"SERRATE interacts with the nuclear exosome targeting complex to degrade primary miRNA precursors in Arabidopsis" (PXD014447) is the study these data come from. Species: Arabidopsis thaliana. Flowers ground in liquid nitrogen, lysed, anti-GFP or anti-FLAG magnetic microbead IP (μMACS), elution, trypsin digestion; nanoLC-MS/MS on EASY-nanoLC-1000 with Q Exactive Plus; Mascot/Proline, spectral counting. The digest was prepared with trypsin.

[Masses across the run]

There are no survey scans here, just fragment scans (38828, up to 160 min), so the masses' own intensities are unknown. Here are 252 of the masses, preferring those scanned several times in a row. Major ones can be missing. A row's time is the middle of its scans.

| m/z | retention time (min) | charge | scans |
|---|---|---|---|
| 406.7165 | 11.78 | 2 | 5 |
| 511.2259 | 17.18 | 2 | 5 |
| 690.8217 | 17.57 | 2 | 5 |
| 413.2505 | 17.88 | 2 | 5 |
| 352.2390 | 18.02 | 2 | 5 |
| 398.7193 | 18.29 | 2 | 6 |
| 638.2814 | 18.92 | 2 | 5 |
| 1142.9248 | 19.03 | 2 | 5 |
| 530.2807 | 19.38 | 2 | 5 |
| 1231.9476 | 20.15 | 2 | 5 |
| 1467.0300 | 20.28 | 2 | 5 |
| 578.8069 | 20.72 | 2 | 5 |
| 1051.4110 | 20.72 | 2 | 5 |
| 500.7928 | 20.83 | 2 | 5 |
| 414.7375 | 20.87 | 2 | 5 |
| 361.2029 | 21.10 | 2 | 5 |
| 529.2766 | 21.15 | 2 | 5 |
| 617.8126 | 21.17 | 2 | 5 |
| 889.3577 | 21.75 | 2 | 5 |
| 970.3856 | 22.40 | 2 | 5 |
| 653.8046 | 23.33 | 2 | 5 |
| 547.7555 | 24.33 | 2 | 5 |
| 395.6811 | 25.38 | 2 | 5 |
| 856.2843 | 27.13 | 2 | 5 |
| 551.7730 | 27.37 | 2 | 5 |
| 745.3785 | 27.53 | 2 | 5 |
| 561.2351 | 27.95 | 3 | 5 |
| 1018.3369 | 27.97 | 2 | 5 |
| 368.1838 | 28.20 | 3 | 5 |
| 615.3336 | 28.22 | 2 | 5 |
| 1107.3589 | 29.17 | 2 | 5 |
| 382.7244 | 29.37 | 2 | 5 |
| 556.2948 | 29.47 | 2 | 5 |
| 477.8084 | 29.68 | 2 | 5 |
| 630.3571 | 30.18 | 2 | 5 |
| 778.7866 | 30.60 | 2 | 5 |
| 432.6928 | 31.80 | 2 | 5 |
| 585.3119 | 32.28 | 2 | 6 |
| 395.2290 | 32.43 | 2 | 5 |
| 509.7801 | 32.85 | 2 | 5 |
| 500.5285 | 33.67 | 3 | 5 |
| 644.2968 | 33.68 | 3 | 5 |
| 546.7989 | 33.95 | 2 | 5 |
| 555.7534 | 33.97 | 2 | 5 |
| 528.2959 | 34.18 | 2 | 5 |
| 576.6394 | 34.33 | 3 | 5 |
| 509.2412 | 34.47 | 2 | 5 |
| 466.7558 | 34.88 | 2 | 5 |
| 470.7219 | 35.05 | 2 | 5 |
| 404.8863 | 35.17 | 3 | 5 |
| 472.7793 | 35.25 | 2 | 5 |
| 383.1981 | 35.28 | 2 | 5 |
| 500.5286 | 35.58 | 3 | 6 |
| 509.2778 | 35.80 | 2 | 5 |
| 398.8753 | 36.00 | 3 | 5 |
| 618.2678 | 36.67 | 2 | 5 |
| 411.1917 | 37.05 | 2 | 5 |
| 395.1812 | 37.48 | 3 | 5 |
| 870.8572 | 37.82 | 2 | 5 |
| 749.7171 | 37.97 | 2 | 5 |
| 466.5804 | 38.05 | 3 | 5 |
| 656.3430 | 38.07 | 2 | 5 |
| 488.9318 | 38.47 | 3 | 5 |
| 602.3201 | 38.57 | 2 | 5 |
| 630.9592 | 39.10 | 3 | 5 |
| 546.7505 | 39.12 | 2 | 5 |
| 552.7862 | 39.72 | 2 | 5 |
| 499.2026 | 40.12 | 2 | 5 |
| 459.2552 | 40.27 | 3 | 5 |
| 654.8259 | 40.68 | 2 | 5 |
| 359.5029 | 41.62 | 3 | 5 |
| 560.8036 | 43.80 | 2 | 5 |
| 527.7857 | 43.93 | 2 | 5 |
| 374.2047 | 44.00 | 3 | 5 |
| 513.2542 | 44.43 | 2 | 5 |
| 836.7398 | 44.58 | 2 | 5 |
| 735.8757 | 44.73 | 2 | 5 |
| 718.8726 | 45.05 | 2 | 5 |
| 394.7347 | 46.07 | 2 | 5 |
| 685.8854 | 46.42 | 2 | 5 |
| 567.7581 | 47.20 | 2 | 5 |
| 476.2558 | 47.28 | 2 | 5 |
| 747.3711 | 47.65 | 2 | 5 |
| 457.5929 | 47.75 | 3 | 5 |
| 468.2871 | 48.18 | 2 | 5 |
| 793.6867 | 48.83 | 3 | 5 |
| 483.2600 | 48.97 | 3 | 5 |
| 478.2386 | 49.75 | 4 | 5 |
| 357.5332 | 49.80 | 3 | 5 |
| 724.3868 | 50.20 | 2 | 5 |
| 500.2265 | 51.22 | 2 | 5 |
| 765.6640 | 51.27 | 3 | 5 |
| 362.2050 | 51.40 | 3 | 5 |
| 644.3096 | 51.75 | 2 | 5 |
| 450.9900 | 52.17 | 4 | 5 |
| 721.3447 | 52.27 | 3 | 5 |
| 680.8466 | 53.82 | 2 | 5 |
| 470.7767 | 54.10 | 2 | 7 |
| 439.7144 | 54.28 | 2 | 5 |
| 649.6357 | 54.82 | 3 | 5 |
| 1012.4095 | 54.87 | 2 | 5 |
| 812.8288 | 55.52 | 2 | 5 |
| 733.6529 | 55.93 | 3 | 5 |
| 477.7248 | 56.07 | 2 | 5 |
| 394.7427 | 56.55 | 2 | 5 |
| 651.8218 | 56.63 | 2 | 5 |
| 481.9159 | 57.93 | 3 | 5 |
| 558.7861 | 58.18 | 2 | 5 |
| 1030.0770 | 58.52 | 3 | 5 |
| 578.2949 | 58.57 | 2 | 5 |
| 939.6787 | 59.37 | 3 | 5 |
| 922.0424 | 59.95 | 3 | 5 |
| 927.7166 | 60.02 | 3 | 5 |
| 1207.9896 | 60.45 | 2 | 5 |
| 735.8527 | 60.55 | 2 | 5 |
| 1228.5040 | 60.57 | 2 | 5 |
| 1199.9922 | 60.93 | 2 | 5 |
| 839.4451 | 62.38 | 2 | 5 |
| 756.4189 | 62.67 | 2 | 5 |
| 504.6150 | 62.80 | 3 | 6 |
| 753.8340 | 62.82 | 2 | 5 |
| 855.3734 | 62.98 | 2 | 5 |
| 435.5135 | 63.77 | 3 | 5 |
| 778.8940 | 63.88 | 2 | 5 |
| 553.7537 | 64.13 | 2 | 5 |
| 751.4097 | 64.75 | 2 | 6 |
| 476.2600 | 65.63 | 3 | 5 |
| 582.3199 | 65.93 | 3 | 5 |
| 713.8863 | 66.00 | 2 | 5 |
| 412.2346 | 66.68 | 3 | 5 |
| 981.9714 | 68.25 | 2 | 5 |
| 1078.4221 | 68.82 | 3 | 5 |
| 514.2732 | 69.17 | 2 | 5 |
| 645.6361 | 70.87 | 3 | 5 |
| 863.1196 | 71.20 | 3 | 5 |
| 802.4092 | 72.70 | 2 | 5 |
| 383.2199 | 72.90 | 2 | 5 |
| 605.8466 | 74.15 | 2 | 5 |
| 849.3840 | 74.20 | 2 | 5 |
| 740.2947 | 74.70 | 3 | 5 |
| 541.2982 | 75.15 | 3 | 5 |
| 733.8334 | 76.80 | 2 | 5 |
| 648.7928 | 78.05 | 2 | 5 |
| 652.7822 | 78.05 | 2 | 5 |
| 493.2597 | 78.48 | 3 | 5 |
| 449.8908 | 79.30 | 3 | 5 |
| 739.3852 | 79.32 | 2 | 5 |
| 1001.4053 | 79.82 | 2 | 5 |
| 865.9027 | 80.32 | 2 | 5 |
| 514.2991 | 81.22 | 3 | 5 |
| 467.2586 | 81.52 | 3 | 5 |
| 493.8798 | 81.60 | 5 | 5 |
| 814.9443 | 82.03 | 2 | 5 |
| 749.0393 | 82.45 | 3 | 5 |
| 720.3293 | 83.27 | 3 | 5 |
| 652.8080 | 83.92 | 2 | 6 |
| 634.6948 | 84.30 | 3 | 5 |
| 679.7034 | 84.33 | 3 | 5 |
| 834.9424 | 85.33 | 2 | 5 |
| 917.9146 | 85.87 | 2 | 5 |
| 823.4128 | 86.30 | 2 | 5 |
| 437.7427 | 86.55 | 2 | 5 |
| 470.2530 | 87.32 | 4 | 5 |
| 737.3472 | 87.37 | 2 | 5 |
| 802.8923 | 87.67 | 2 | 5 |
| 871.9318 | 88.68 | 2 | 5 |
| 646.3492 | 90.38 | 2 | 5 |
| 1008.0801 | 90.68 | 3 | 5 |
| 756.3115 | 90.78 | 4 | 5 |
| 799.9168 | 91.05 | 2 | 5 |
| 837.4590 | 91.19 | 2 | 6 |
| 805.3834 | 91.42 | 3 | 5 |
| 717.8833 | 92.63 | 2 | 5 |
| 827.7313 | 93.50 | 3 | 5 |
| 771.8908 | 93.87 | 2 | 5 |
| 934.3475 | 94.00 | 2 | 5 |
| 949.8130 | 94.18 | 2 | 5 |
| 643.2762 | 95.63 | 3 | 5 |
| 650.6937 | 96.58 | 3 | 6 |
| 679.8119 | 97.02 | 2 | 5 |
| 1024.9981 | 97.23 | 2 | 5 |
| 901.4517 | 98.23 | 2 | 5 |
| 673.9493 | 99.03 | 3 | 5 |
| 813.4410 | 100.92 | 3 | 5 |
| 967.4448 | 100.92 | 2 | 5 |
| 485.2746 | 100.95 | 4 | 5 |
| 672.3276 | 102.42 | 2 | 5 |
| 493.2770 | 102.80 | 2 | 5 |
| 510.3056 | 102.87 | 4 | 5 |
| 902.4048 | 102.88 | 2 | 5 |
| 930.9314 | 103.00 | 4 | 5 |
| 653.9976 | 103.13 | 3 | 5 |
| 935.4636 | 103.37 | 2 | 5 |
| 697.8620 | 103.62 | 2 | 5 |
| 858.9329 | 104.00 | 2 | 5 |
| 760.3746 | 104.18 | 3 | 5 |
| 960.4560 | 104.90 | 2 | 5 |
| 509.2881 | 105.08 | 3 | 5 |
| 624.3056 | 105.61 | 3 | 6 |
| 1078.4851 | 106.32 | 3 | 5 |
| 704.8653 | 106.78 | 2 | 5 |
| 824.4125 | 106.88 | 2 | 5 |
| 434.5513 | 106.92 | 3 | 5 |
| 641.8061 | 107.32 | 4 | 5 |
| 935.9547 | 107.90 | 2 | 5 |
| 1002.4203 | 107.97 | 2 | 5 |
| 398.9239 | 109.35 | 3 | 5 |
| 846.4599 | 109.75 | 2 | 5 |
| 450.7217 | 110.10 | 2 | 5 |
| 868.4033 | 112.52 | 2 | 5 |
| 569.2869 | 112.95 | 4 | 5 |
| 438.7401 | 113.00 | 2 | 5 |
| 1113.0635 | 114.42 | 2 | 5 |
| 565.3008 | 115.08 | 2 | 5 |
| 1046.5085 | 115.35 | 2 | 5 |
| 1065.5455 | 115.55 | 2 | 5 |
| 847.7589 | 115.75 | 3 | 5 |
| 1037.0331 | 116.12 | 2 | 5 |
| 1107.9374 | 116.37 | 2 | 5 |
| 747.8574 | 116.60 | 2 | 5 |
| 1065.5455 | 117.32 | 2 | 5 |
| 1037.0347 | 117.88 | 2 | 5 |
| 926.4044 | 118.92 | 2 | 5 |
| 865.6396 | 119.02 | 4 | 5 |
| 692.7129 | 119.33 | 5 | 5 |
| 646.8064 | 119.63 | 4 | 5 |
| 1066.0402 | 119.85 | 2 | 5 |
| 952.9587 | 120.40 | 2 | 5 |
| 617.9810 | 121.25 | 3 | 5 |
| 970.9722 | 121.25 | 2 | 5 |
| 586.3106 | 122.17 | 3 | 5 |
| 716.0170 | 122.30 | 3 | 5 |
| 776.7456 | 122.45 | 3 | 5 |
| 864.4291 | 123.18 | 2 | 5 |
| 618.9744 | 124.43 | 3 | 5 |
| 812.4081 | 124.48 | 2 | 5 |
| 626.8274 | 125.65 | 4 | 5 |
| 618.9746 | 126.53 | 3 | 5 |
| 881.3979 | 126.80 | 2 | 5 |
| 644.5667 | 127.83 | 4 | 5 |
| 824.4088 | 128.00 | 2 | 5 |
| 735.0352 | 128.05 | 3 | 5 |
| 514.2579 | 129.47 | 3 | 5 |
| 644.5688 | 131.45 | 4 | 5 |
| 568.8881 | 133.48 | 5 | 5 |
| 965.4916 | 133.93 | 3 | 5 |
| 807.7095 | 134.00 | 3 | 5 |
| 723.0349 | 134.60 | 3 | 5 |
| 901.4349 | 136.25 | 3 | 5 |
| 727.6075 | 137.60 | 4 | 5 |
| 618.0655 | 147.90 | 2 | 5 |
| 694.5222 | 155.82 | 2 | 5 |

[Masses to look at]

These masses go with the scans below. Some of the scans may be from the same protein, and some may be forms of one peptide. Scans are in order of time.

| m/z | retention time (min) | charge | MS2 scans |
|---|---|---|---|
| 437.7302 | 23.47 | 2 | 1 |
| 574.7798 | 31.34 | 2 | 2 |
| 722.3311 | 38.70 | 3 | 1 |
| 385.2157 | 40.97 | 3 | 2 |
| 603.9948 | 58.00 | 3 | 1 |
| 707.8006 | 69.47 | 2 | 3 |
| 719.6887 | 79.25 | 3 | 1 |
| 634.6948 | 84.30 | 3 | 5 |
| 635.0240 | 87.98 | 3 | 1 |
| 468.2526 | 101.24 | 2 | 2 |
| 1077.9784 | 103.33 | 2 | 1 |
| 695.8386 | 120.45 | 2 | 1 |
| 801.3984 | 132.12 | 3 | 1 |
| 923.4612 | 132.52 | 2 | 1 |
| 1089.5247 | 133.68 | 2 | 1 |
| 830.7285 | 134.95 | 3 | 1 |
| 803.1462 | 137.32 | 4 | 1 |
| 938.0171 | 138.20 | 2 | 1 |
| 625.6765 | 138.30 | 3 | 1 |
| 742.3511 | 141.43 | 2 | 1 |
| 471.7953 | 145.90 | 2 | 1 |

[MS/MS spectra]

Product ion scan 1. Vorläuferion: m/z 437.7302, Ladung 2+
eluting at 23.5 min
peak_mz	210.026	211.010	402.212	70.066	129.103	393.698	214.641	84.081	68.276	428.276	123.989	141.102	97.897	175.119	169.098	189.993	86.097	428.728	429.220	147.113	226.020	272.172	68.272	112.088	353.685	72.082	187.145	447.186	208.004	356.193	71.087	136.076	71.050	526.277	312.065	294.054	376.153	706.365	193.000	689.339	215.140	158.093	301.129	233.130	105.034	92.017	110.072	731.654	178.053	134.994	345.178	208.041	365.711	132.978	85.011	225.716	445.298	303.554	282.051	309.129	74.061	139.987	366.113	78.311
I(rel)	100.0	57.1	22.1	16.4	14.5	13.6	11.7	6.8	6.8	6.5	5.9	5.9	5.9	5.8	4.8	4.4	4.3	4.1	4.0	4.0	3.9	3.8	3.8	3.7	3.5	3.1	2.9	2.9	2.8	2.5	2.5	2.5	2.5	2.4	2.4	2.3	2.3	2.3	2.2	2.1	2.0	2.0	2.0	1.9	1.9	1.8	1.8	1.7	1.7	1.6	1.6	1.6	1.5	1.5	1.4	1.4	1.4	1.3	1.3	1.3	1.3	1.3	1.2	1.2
Best match: APYDRPR
Estimated probability: 0.98
Other contenders: nothing close
Protein: Glycine-rich RNA-binding protein RZ1A (RZ1A, Q9LIN3)
Peak identities: 402.21 (y6++); 70.07 (P immonium); 393.70 (y6-NH3++); 428.28 (y3); 141.10 (a2); 175.12 (y1); 169.10 (b2); 428.73 (prec-H2O++); 429.22 (prec-NH3++); 272.17 (y2); 112.09 (R-NH3 immonium); 353.69 (y5++); 447.19 (b4); 136.08 (Y immonium); 526.28 (y4-NH3); 376.15 (int(PYD)); 706.37 (y5); 689.34 (y5-NH3); 158.09 (y1-NH3)

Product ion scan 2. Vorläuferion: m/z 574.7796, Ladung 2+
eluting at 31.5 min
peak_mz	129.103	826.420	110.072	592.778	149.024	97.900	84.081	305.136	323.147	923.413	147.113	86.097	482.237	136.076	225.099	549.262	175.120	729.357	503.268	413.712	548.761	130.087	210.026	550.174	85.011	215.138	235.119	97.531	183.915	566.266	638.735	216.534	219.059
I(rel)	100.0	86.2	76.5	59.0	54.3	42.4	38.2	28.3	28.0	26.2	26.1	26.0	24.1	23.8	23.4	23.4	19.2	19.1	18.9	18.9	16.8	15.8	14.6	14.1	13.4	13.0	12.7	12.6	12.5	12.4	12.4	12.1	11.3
Best match: ANHPPEPQMK
Estimated probability: 0.95
Other contenders: nothing close
Protein: Proline-rich spliceosome-associated (PSP) family protein / zinc knuckle (CCHC-type) family protein (MBB18.15, Q93YW4)
Peak identities: 129.10 (y1-H2O); 826.42 (y7); 110.07 (H immonium); 84.08 (K-NH3 immonium); 305.14 (b3-H2O); 323.15 (b3); 147.11 (y1); 482.24 (y8++); 729.36 (y6); 503.27 (y4); 413.71 (y7++); 130.09 (y1-NH3); 566.27 (prec-NH3++)

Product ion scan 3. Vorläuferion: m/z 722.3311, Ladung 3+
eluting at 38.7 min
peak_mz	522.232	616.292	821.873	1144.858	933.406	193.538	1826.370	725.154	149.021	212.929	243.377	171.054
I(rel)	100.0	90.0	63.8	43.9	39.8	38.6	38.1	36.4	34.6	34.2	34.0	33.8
Best match: RYSDPAQN(+0.98)GDAASPGSGSNRR with an M+1 precursor
Estimated probability: 0.60
Other contenders: other (0.40)
Protein: Dynamin-2A (DRP2A, Q9SE83), if the peptide is right
Peak identities: 522.23 (b4); 616.29 (y13++); 821.87 (y17++); 933.41 (b8)

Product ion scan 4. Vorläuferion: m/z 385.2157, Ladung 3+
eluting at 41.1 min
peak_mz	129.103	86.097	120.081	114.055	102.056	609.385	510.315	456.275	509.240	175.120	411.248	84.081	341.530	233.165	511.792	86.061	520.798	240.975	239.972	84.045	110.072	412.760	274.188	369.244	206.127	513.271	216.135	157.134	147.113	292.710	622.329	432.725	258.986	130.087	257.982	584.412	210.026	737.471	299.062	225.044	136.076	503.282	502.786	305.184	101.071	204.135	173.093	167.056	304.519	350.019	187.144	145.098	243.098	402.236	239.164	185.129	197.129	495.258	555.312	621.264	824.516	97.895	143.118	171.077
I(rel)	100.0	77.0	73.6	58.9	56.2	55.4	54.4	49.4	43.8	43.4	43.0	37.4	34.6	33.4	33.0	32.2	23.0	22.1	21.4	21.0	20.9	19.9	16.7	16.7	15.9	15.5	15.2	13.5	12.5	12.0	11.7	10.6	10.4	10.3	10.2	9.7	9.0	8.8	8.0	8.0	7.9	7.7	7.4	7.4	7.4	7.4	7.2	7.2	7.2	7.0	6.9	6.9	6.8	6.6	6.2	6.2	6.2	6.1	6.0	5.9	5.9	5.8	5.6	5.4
Best match: (+42.01)-AESSKVVHVR
Estimated probability: 0.99
Other contenders: nothing close
Protein: Polypyrimidine tract-binding protein homolog 3 (At1g43190, Q6ICX4)
Peak identities: 114.06 (b1); 102.06 (E immonium); 609.39 (y5); 510.32 (y4); 456.28 (y8++); 175.12 (y1); 411.25 (y3); 84.08 (K-NH3 immonium); 511.79 (y9-H2O++); 86.06 (a1); 520.80 (y9++); 84.05 (E-H2O immonium); 110.07 (H immonium); 412.76 (y7++); 274.19 (y2); 369.24 (y6++); 206.13 (y3++); 304.52 (y8+++); 243.10 (b2); 402.24 (int(SSKV)); 824.52 (y7)

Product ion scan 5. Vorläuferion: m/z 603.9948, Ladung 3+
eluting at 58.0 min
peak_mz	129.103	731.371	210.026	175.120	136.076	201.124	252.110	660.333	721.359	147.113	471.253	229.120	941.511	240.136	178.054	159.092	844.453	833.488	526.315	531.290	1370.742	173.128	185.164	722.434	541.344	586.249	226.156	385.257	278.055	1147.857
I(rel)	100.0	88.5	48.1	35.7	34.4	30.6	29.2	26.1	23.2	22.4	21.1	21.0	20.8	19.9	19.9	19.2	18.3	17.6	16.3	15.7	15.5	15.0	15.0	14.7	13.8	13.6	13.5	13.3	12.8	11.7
Best match: VEKPKADTPIAENEIR
Estimated probability: 0.90
Other contenders: nothing close
Protein: T20H2.2 protein (T20H2.2, Q9LNU5)
Peak identities: 731.37 (y6); 175.12 (y1); 201.12 (a2); 660.33 (y5); 471.25 (y8++); 229.12 (b2); 941.51 (y8); 844.45 (y7); 531.29 (y4)

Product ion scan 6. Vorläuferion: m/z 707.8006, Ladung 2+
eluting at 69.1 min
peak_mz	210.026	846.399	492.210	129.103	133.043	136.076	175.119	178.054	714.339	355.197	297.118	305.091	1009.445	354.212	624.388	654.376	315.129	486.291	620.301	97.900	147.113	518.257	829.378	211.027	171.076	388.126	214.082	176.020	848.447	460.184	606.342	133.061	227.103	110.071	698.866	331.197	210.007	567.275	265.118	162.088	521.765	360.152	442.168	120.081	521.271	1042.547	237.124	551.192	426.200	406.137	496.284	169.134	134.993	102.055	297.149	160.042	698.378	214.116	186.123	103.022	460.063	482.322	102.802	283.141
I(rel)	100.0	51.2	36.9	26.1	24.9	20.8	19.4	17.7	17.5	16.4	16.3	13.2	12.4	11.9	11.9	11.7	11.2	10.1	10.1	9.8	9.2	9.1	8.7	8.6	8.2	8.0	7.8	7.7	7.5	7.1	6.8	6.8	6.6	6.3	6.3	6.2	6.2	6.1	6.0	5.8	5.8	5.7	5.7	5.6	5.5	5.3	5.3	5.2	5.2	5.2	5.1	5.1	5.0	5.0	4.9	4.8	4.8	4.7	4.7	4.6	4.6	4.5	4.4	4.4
Best match: SGC(+57.02)TYPEKPDFN
Estimated probability: 0.99
Other contenders: nothing close
Protein: Adenosine kinase 1 (ADK1, Q9SF85) (or a close relative)
Peak identities: 846.40 (y7); 492.21 (y4); 133.04 (C(cam) immonium); 136.08 (Y immonium); 355.20 (int(PEK)); 305.09 (b3); 1009.45 (y8); 620.30 (y5); 518.26 (int(YPEK)); 829.38 (y7-NH3); 388.13 (b4-H2O); 133.06 (y1); 567.28 (int(PEKPD)); 360.15 (int(PDF)); 120.08 (F immonium); 551.19 (b5-H2O); 406.14 (b4); 102.06 (E immonium)

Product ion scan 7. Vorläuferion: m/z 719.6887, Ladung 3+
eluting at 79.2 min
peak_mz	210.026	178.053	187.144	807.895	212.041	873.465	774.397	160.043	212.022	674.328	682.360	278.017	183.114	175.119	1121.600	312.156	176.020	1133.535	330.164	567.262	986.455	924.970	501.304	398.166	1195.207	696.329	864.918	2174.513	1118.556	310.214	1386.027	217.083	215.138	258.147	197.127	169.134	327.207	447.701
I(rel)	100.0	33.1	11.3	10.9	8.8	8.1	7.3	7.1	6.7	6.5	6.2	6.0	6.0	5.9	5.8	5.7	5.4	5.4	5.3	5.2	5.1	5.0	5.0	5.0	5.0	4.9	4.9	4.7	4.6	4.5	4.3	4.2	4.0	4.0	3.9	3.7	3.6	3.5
Best match: ISEVNPADNVNMVDASPKEK
Estimated probability: 0.90
Other contenders: nothing close
Protein: EMB2765 (AXX17_At2g35650, A0A178VV92)
Peak identities: 807.90 (y15++); 873.47 (y8); 774.40 (y7); 183.11 (b2-H2O); 312.16 (b3-H2O); 330.16 (b3); 501.30 (y4); 864.92 (y16++); 1118.56 (y10); 258.15 (y2-H2O)

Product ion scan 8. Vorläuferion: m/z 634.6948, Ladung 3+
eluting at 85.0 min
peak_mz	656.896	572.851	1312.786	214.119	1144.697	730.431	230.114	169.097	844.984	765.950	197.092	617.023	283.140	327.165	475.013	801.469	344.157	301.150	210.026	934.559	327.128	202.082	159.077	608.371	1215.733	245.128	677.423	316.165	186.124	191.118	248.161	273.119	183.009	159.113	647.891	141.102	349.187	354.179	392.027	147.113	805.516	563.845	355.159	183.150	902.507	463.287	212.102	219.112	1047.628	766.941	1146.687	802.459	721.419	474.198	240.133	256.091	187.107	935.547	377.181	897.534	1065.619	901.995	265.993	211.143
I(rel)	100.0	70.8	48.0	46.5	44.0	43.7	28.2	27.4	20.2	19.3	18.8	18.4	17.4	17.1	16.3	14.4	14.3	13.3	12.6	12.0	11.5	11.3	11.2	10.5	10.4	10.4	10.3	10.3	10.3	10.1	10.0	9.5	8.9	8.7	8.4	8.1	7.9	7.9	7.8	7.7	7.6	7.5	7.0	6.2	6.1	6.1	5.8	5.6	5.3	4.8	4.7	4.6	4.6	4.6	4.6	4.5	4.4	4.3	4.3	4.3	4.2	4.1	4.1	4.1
Best match: VNSAAFPAPIEKTISKTK
Estimated probability: 0.99
Other contenders: nothing close
Peak identities: 656.90 (y12++); 572.85 (y10++); 1312.79 (y12); 214.12 (b2); 1144.70 (y10); 730.43 (y13++); 230.11 (int(SAA)); 169.10 (int(PA)); 844.98 (y16++); 765.95 (y14++); 197.09 (b2-NH3); 283.14 (b3-H2O); 801.47 (y15++); 344.16 (int(NSAA)); 301.15 (b3); 934.56 (y8); 202.08 (int(NS)); 159.08 (int(SA)); 608.37 (y11++); 1215.73 (y11); 245.13 (int(FP)); 677.42 (y6); 316.17 (int(AFP)); 186.12 (a2); 191.12 (int(AF-CO)); 248.16 (y2); 273.12 (int(NSA)); 647.89 (y12-H2O++); 141.10 (int(PA-CO)); 354.18 (b4-H2O); 147.11 (y1); 805.52 (y7); 563.85 (y10-H2O++); 355.16 (b4-NH3); 183.15 (int(PI-CO)); 463.29 (y4); 212.10 (int(SAA-H2O)); 219.11 (int(AF)); 721.42 (y13-H2O++); 377.18 (int(SAAF)); 211.14 (int(PI))

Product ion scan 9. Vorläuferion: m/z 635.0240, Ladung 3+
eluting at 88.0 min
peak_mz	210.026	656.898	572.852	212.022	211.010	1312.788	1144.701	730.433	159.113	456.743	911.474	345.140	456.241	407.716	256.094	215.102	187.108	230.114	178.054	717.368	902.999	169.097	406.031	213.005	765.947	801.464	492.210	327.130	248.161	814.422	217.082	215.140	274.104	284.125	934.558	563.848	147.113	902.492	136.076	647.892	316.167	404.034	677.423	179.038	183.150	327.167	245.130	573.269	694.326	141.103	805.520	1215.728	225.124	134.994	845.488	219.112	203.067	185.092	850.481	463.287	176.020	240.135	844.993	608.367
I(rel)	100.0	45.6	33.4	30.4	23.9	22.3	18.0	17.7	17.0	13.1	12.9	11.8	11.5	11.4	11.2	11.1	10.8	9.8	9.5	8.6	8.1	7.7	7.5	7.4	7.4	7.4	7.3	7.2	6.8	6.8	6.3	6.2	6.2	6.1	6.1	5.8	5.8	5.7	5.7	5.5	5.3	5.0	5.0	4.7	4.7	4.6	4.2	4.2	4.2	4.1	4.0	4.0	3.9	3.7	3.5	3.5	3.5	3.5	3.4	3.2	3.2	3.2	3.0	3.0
Relative to scan 8, this peptide measures about 0.99 Da heavier. Shared peaks include scan 8's y11, y11++, y12, y12++, y13++, y14++, y15++ and y16++. Moved by the same mass: that scan's b2 to 215.10.
Best match: VN(+0.98)SAAFPAPIEKTISKTK
Estimated probability: 0.99
Other contenders: nothing close
Peak identities: 656.90 (y12++); 572.85 (y10++); 1312.79 (y12); 1144.70 (y10); 730.43 (y13++); 345.14 (int(N(+0.98)SAA)); 256.09 (int(N(+0.98)SA-H2O)); 215.10 (b2); 187.11 (a2); 230.11 (int(SAA)); 903.00 (y17++ 13C); 765.95 (y14++); 801.46 (y15++); 248.16 (y2); 274.10 (int(N(+0.98)SA)); 284.13 (b3-H2O); 934.56 (y8); 563.85 (y10-H2O++); 147.11 (y1); 902.49 (y17++); 647.89 (y12-H2O++); 316.17 (int(AFP)); 677.42 (y6); 573.27 (b6-H2O); 805.52 (y7); 1215.73 (y11); 845.49 (y16++ 13C); 463.29 (y4); 844.99 (y16++); 608.37 (y11++)

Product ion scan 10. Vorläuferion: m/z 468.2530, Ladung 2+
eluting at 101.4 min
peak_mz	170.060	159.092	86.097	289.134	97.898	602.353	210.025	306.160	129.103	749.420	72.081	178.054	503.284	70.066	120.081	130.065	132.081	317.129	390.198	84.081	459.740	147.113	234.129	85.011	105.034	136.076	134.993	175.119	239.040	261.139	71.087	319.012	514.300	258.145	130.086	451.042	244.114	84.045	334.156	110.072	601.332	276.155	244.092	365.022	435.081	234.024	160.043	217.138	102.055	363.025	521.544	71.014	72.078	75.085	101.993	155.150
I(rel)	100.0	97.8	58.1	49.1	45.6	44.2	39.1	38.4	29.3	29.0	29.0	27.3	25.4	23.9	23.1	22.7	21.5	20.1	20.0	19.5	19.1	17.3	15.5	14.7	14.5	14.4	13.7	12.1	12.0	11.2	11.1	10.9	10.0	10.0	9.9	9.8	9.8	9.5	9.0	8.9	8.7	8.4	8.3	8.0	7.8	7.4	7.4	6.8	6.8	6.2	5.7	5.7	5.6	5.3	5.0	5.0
Best match: WFVLNEK
Estimated probability: 0.99
Other contenders: nothing close
Protein: Dynamin-2A (DRP2A, Q9SE83) (or a close relative)
Peak identities: 159.09 (W immonium); 86.10 (L/I immonium); 602.35 (y5); 306.16 (a2); 129.10 (y1-H2O); 749.42 (y6); 72.08 (V immonium); 503.28 (y4); 120.08 (F immonium); 390.20 (y3); 84.08 (K-NH3 immonium); 459.74 (prec-NH3++); 147.11 (y1); 258.15 (y2-H2O); 130.09 (y1-NH3); 84.05 (E-H2O immonium); 334.16 (b2); 276.16 (y2); 102.06 (E immonium)

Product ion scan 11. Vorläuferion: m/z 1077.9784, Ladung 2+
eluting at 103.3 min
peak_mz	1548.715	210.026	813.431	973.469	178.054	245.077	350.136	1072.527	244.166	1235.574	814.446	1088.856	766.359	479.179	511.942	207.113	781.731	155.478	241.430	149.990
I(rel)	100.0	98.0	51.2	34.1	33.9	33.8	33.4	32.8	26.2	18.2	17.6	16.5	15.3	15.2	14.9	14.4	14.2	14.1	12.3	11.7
Best match: SFDEQPDTYVC(+57.02)PQC(+57.02)IAPK
Estimated probability: 0.90
Other contenders: nothing close
Protein: Rubredoxin family protein (AN1_LOCUS22495, A0A5S9Y595)
Peak identities: 1548.72 (y13); 813.43 (y7); 973.47 (y8); 245.08 (int(DE)); 350.14 (b3); 1072.53 (y9); 244.17 (y2); 1235.57 (y10); 766.36 (y13-NH3++); 479.18 (b4); 207.11 (a2)

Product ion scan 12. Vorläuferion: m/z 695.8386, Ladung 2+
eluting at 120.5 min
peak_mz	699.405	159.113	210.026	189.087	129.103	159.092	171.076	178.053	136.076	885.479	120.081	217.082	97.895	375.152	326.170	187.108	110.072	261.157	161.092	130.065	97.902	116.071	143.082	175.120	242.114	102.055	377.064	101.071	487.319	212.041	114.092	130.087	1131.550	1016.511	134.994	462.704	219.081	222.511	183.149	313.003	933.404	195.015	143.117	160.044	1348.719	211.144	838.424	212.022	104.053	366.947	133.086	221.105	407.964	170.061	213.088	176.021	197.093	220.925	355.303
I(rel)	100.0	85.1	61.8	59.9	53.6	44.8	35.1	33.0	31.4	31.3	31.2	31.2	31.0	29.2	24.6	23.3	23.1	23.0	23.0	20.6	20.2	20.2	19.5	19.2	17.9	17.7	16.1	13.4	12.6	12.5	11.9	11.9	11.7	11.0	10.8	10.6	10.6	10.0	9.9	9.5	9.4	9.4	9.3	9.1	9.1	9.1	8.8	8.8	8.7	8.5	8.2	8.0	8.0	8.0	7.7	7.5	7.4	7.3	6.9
Best match: STADMWPDLINK
Estimated probability: 0.99
Other contenders: nothing close
Protein: Beta-galactosidase 7 (BGAL7, Q9SCV5)
Peak identities: 699.41 (y6); 189.09 (b2); 129.10 (y1-H2O); 159.09 (W immonium); 171.08 (b2-H2O); 885.48 (y7); 375.15 (b4); 326.17 (int(PDL)); 261.16 (y2); 161.09 (a2); 242.11 (b3-H2O); 487.32 (y4); 130.09 (y1-NH3); 1131.55 (y9); 1016.51 (y8); 104.05 (M immonium)

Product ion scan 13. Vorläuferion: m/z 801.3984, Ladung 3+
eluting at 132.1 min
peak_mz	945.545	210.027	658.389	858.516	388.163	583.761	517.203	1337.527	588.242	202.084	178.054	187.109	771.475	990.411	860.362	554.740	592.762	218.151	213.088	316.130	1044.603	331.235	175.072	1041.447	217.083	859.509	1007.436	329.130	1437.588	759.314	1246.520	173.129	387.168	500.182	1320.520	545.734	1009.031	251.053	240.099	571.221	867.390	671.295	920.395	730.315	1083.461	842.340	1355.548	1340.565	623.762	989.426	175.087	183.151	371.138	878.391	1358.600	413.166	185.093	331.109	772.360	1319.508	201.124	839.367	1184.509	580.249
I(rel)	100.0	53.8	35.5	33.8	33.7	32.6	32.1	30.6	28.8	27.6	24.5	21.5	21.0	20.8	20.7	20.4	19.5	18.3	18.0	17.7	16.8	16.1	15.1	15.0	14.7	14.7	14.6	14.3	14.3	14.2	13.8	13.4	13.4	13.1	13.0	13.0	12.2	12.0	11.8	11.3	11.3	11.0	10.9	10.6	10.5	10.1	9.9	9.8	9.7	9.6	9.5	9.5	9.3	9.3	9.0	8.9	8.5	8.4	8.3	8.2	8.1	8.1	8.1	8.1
Best match: SSPDAEKYYSETVSSLNNVLAK
Estimated probability: 0.90
Other contenders: nothing close
Protein: Oxygen-evolving enhancer protein 3-2, chloroplastic (PSBQ2, Q41932)
Peak identities: 945.55 (y9); 658.39 (y6); 858.52 (y8); 771.48 (y7); 860.36 (b8-H2O); 218.15 (y2); 1044.60 (y10); 331.24 (y3); 175.07 (b2); 1041.45 (b9); 1340.57 (b12-H2O); 878.39 (b8); 1358.60 (b12); 413.17 (int(PDAE)); 201.12 (y2-NH3)

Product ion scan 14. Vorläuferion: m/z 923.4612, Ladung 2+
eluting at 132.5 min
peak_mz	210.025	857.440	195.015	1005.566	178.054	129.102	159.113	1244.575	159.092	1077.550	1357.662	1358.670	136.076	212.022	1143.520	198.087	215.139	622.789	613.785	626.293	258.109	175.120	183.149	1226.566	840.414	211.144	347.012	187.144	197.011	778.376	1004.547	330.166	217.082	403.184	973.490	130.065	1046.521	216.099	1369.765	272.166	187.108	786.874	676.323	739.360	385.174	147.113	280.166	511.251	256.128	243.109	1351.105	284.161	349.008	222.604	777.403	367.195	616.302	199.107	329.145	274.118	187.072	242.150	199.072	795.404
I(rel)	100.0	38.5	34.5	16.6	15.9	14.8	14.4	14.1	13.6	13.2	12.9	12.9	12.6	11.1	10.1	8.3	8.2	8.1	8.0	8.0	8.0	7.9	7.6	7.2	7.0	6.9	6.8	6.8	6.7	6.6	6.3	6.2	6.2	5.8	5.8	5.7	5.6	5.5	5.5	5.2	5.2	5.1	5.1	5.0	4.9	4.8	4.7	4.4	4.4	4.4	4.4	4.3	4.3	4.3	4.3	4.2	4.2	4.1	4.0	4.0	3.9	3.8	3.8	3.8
Best match: SWWRPTEAETIQSAIA
Estimated probability: 0.90
Other contenders: nothing close
Protein: Probable methyltransferase PMT24 (At1g29470, Q6NPR7)
Peak identities: 1244.58 (b10); 159.09 (W immonium); 1357.66 (b11); 1358.67 (b11 13C); 1143.52 (b9); 622.79 (b10++); 613.79 (b10-H2O++); 1226.57 (b10-H2O); 778.38 (b13-NH3++); 786.87 (b13++); 616.30 (b4); 274.12 (b2)

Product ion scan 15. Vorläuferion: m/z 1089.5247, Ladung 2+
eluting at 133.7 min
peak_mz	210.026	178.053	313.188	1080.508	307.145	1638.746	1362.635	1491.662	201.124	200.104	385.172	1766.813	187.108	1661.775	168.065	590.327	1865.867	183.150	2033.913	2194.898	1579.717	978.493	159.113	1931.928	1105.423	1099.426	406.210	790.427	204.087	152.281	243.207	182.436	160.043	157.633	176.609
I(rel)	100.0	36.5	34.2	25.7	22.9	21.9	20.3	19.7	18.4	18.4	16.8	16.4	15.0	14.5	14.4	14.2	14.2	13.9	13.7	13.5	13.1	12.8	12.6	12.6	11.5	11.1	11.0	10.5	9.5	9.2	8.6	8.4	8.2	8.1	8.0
Best match: QALVQFENEEEAAEALVC(+57.02)K
Estimated probability: 0.99
Other contenders: nothing close
Protein: Polypyrimidine tract-binding protein homolog 3 (At1g43190, Q6ICX4)
Peak identities: 313.19 (b3); 1080.51 (prec-H2O++); 307.15 (y2); 1638.75 (y14); 1362.64 (y12); 1491.66 (y13); 200.10 (b2); 1766.81 (y15); 590.33 (y5); 1865.87 (y16); 406.21 (y3); 790.43 (y7)

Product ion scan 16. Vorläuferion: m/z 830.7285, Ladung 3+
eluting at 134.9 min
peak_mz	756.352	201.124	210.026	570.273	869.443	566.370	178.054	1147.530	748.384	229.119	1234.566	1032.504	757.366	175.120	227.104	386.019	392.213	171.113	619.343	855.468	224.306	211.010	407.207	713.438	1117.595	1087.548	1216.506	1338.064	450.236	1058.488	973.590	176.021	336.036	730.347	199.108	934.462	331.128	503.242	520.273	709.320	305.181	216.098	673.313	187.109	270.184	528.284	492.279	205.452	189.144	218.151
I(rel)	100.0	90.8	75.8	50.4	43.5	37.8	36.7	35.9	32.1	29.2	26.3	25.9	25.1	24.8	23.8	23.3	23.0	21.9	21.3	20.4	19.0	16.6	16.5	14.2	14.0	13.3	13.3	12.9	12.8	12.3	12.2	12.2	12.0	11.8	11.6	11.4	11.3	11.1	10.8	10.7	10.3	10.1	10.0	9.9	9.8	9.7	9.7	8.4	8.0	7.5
Best match: GLVDQKDVTNDASDYLWYMTR
Estimated probability: 0.99
Other contenders: nothing close
Protein: Beta-galactosidase 7 (BGAL7, Q9SCV5)
Peak identities: 756.35 (y5); 570.27 (y4); 869.44 (y6); 1147.53 (y8); 1234.57 (y9); 1032.50 (y7); 175.12 (y1); 171.11 (b2); 855.47 (b8); 407.21 (y3); 331.13 (int(TND)); 270.18 (b3)

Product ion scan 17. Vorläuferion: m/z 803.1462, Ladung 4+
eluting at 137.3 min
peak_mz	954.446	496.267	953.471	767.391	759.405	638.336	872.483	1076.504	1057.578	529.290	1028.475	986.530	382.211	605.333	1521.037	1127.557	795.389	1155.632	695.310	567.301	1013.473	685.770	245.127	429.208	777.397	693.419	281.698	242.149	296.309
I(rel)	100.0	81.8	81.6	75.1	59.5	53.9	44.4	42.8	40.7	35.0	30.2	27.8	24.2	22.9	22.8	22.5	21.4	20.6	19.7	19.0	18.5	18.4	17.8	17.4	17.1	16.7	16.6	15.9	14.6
Best match: KTVEFPGINAPFPENADEWLWEAAPSHR with an M+1 precursor
Estimated probability: 0.90
Other contenders: nothing close
Protein: Proline-rich spliceosome-associated (PSP) family protein / zinc knuckle (CCHC-type) family protein (MBB18.15, Q93YW4)
Peak identities: 954.45 (y16++); 496.27 (y4); 953.47 (y8); 767.39 (y7); 759.41 (b7); 638.34 (y6); 872.48 (b8); 1076.50 (y18++); 1057.58 (b10); 529.29 (b10++); 986.53 (b9); 382.21 (int(PGIN)); 605.33 (b5); 567.30 (y5)

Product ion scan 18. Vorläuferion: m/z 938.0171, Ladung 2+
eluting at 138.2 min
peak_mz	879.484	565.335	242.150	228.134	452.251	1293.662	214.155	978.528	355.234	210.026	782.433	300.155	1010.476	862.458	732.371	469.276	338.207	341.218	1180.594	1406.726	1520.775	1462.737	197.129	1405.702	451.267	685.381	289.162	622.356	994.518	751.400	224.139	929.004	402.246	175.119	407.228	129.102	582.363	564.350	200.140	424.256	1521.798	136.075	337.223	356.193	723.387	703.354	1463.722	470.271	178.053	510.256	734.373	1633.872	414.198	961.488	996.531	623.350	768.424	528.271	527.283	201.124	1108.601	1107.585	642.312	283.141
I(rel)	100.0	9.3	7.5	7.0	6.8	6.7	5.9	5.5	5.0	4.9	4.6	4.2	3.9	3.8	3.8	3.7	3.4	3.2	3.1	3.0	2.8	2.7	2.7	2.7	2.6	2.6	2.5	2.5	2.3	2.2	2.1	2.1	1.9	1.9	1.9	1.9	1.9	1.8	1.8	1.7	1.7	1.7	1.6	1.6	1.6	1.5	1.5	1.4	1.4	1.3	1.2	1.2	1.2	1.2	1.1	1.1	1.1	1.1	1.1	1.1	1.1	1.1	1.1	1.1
Best match: QLLNLGELDPPPWLNR
Estimated probability: 0.90
Other contenders: nothing close
Protein: Proline-rich spliceosome-associated (PSP) family protein / zinc knuckle (CCHC-type) family protein (MBB18.15, Q93YW4)
Peak identities: 879.48 (y7); 565.34 (b5-NH3); 242.15 (b2); 228.13 (int(LN)); 452.25 (b4-NH3); 1293.66 (y11); 214.16 (a2); 978.53 (b9-H2O); 355.23 (b3); 782.43 (y6); 862.46 (y7-NH3); 469.28 (b4); 338.21 (b3-NH3); 341.22 (int(LLN)); 1406.73 (y12); 1520.78 (y13); 451.27 (b4-H2O); 685.38 (y5); 289.16 (y2); 622.36 (b6-NH3); 994.52 (y8); 751.40 (b7-NH3); 224.14 (b2-H2O); 929.00 (prec-H2O++); 402.25 (y3); 175.12 (y1); 582.36 (b5); 564.35 (b5-H2O); 200.14 (int(LN-CO)); 337.22 (b3-H2O); 1633.87 (y14); 414.20 (int(NLGE)); 996.53 (b9); 768.42 (b7); 1107.59 (y9)
Likely co-fragmented peptide: ALDLGPQGIMFPMIESR (2+, m/z 937.98): 300.16 (b3); 732.37 (y6); 1010.48 (y8); 1180.59 (y10); 1405.70 (y12)

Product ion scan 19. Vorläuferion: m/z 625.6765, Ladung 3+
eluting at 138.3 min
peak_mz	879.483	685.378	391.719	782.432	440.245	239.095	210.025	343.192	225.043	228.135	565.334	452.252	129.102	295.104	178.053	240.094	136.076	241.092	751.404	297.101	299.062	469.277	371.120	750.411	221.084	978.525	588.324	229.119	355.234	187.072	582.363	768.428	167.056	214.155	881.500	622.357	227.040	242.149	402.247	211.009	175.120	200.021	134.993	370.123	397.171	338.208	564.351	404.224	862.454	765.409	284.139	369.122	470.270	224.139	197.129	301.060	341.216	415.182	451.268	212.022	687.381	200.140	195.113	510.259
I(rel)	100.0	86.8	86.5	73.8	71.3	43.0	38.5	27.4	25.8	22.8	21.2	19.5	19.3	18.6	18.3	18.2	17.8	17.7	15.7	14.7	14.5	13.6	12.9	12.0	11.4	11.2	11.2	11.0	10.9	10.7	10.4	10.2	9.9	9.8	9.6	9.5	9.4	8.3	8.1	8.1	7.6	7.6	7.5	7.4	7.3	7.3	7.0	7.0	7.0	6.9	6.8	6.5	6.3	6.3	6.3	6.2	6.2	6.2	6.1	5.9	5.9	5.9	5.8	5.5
Same neutral mass as scan 18, at another charge and at about the same time. Recurring here: scan 18's b4, b5, b7, y1, y3, y5, y6 and y7.
Best match: QLLNLGELDPPPWLNR
Estimated probability: 0.99
Other contenders: nothing close
Protein: Proline-rich spliceosome-associated (PSP) family protein / zinc knuckle (CCHC-type) family protein (MBB18.15, Q93YW4)
Peak identities: 879.48 (y7); 685.38 (y5); 391.72 (y6++); 782.43 (y6); 440.25 (y7++); 343.19 (y5++); 228.14 (int(LN)); 565.33 (b5-NH3); 452.25 (b4-NH3); 751.40 (b7-NH3); 469.28 (b4); 750.41 (b7-H2O); 978.53 (b9-H2O); 588.32 (y4); 229.12 (int(LD)); 355.23 (b3); 187.07 (int(GE)); 582.36 (b5); 768.43 (b7); 214.16 (a2); 881.50 (b8); 622.36 (b6-NH3); 242.15 (b2); 402.25 (y3); 175.12 (y1); 338.21 (b3-NH3); 564.35 (b5-H2O); 862.45 (y7-NH3); 765.41 (y6-NH3); 284.14 (int(PW)); 224.14 (b2-H2O); 341.22 (int(LLN)); 415.18 (int(GELD)); 451.27 (b4-H2O); 200.14 (int(LN-CO)); 195.11 (int(PP))

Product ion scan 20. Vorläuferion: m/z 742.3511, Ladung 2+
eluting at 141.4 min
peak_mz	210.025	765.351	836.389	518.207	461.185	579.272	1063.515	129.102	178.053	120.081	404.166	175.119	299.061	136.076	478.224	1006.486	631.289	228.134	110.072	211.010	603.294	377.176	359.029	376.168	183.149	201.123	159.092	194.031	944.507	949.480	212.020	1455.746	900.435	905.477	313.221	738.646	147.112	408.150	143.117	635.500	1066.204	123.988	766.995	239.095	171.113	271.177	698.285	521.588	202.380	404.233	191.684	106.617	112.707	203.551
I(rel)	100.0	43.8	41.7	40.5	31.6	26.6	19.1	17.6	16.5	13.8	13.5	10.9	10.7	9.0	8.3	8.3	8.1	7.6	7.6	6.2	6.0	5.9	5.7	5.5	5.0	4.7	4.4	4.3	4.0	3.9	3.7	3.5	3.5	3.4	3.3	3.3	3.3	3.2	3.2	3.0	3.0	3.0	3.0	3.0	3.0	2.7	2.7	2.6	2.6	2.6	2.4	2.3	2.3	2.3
Best match: C(+57.02)FIGGLAWTTSDR
Estimated probability: 0.99
Other contenders: nothing close
Protein: Glycine-rich RNA-binding protein RZ1A (RZ1A, Q9LIN3)
Peak identities: 765.35 (y6); 836.39 (y7); 579.27 (y5); 1063.52 (y10); 120.08 (F immonium); 175.12 (y1); 478.22 (y4); 1006.49 (b9); 228.13 (int(IGG)); 377.18 (y3); 159.09 (W immonium); 949.48 (y8)

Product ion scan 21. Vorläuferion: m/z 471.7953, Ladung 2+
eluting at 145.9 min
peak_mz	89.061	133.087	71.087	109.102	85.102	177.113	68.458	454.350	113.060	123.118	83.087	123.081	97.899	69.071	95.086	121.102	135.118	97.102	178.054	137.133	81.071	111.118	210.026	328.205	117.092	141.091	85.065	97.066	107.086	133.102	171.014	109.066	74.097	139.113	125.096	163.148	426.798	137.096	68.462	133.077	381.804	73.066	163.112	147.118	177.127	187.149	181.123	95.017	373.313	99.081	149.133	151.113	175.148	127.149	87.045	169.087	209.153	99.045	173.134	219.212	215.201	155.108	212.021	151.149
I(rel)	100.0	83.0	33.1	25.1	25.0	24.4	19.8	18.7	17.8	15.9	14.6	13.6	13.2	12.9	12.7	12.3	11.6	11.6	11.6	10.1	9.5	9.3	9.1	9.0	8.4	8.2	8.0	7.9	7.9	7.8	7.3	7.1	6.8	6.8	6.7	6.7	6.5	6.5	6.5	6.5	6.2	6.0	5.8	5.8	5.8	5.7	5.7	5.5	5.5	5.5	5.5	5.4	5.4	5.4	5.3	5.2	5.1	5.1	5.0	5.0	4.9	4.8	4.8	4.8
Best match: AAALTALRR
Estimated probability: 0.60
Other contenders: other (0.40)
Protein: Inactive TPR repeat-containing thioredoxin TTL3 (TTL3, Q9SIN1), if the peptide is right
Peak identities: none

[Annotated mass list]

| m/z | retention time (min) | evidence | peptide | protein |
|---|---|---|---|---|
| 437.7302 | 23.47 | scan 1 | APYDRPR | RZ1A |
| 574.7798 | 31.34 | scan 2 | ANHPPEPQMK | MBB18.15 |
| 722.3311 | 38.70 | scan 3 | RYSDPAQN(+0.98)GDAASPGSGSNRR with an M+1 precursor (uncertain) | DRP2A, if the peptide is right |
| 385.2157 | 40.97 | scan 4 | (+42.01)-AESSKVVHVR | At1g43190 |
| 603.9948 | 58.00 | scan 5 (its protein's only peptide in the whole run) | VEKPKADTPIAENEIR | T20H2.2 (rests on one peptide) |
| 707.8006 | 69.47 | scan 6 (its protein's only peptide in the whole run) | SGC(+57.02)TYPEKPDFN | ADK1 (or a close relative) (rests on one peptide) |
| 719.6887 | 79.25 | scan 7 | ISEVNPADNVNMVDASPKEK | EMB2765 (A0A178VV92) |
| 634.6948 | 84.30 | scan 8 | VNSAAFPAPIEKTISKTK | - |
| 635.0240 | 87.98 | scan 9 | VN(+0.98)SAAFPAPIEKTISKTK | - |
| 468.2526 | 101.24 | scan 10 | WFVLNEK | DRP2A (or a close relative) |
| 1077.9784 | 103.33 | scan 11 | SFDEQPDTYVC(+57.02)PQC(+57.02)IAPK | Rubredoxin family protein (A0A5S9Y595) |
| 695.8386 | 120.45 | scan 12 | STADMWPDLINK | BGAL7 |
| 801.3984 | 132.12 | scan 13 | SSPDAEKYYSETVSSLNNVLAK | PSBQ2 |
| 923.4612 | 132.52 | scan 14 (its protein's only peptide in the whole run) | SWWRPTEAETIQSAIA | At1g29470 (rests on one peptide) |
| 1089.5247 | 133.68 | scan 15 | QALVQFENEEEAAEALVC(+57.02)K | At1g43190 |
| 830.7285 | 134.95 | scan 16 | GLVDQKDVTNDASDYLWYMTR | BGAL7 |
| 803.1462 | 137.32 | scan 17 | KTVEFPGINAPFPENADEWLWEAAPSHR with an M+1 precursor | MBB18.15 |
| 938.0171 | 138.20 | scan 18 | QLLNLGELDPPPWLNR | MBB18.15 |
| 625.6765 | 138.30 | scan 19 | QLLNLGELDPPPWLNR | MBB18.15 |
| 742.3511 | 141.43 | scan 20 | C(+57.02)FIGGLAWTTSDR | RZ1A |
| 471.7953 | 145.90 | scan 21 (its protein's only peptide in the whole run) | AAALTALRR (uncertain) | TTL3, if the peptide is right (rests on one peptide) |

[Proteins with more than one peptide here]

- Scans 1 and 20: 2 peptides of Glycine-rich RNA-binding protein RZ1A (RZ1A, Q9LIN3). These scans cover residues 9-21 and 234-240 of its 245 residues.
- Scans 2, 17, 18 and 19: 3 peptides of Proline-rich spliceosome-associated (PSP) family protein / zinc knuckle (CCHC-type) family protein (MBB18.15, Q93YW4). These scans cover residues 312-327 and 372-409 of its 532 residues.
- Scans 4 and 15: 2 peptides of Polypyrimidine tract-binding protein homolog 3 (At1g43190, Q6ICX4). These scans cover residues 2-11 and 394-412 of its 432 residues.
- Scans 12 and 16: 2 peptides of Beta-galactosidase 7 (BGAL7, Q9SCV5). These scans cover residues 54-65 and 458-478 of its 826 residues.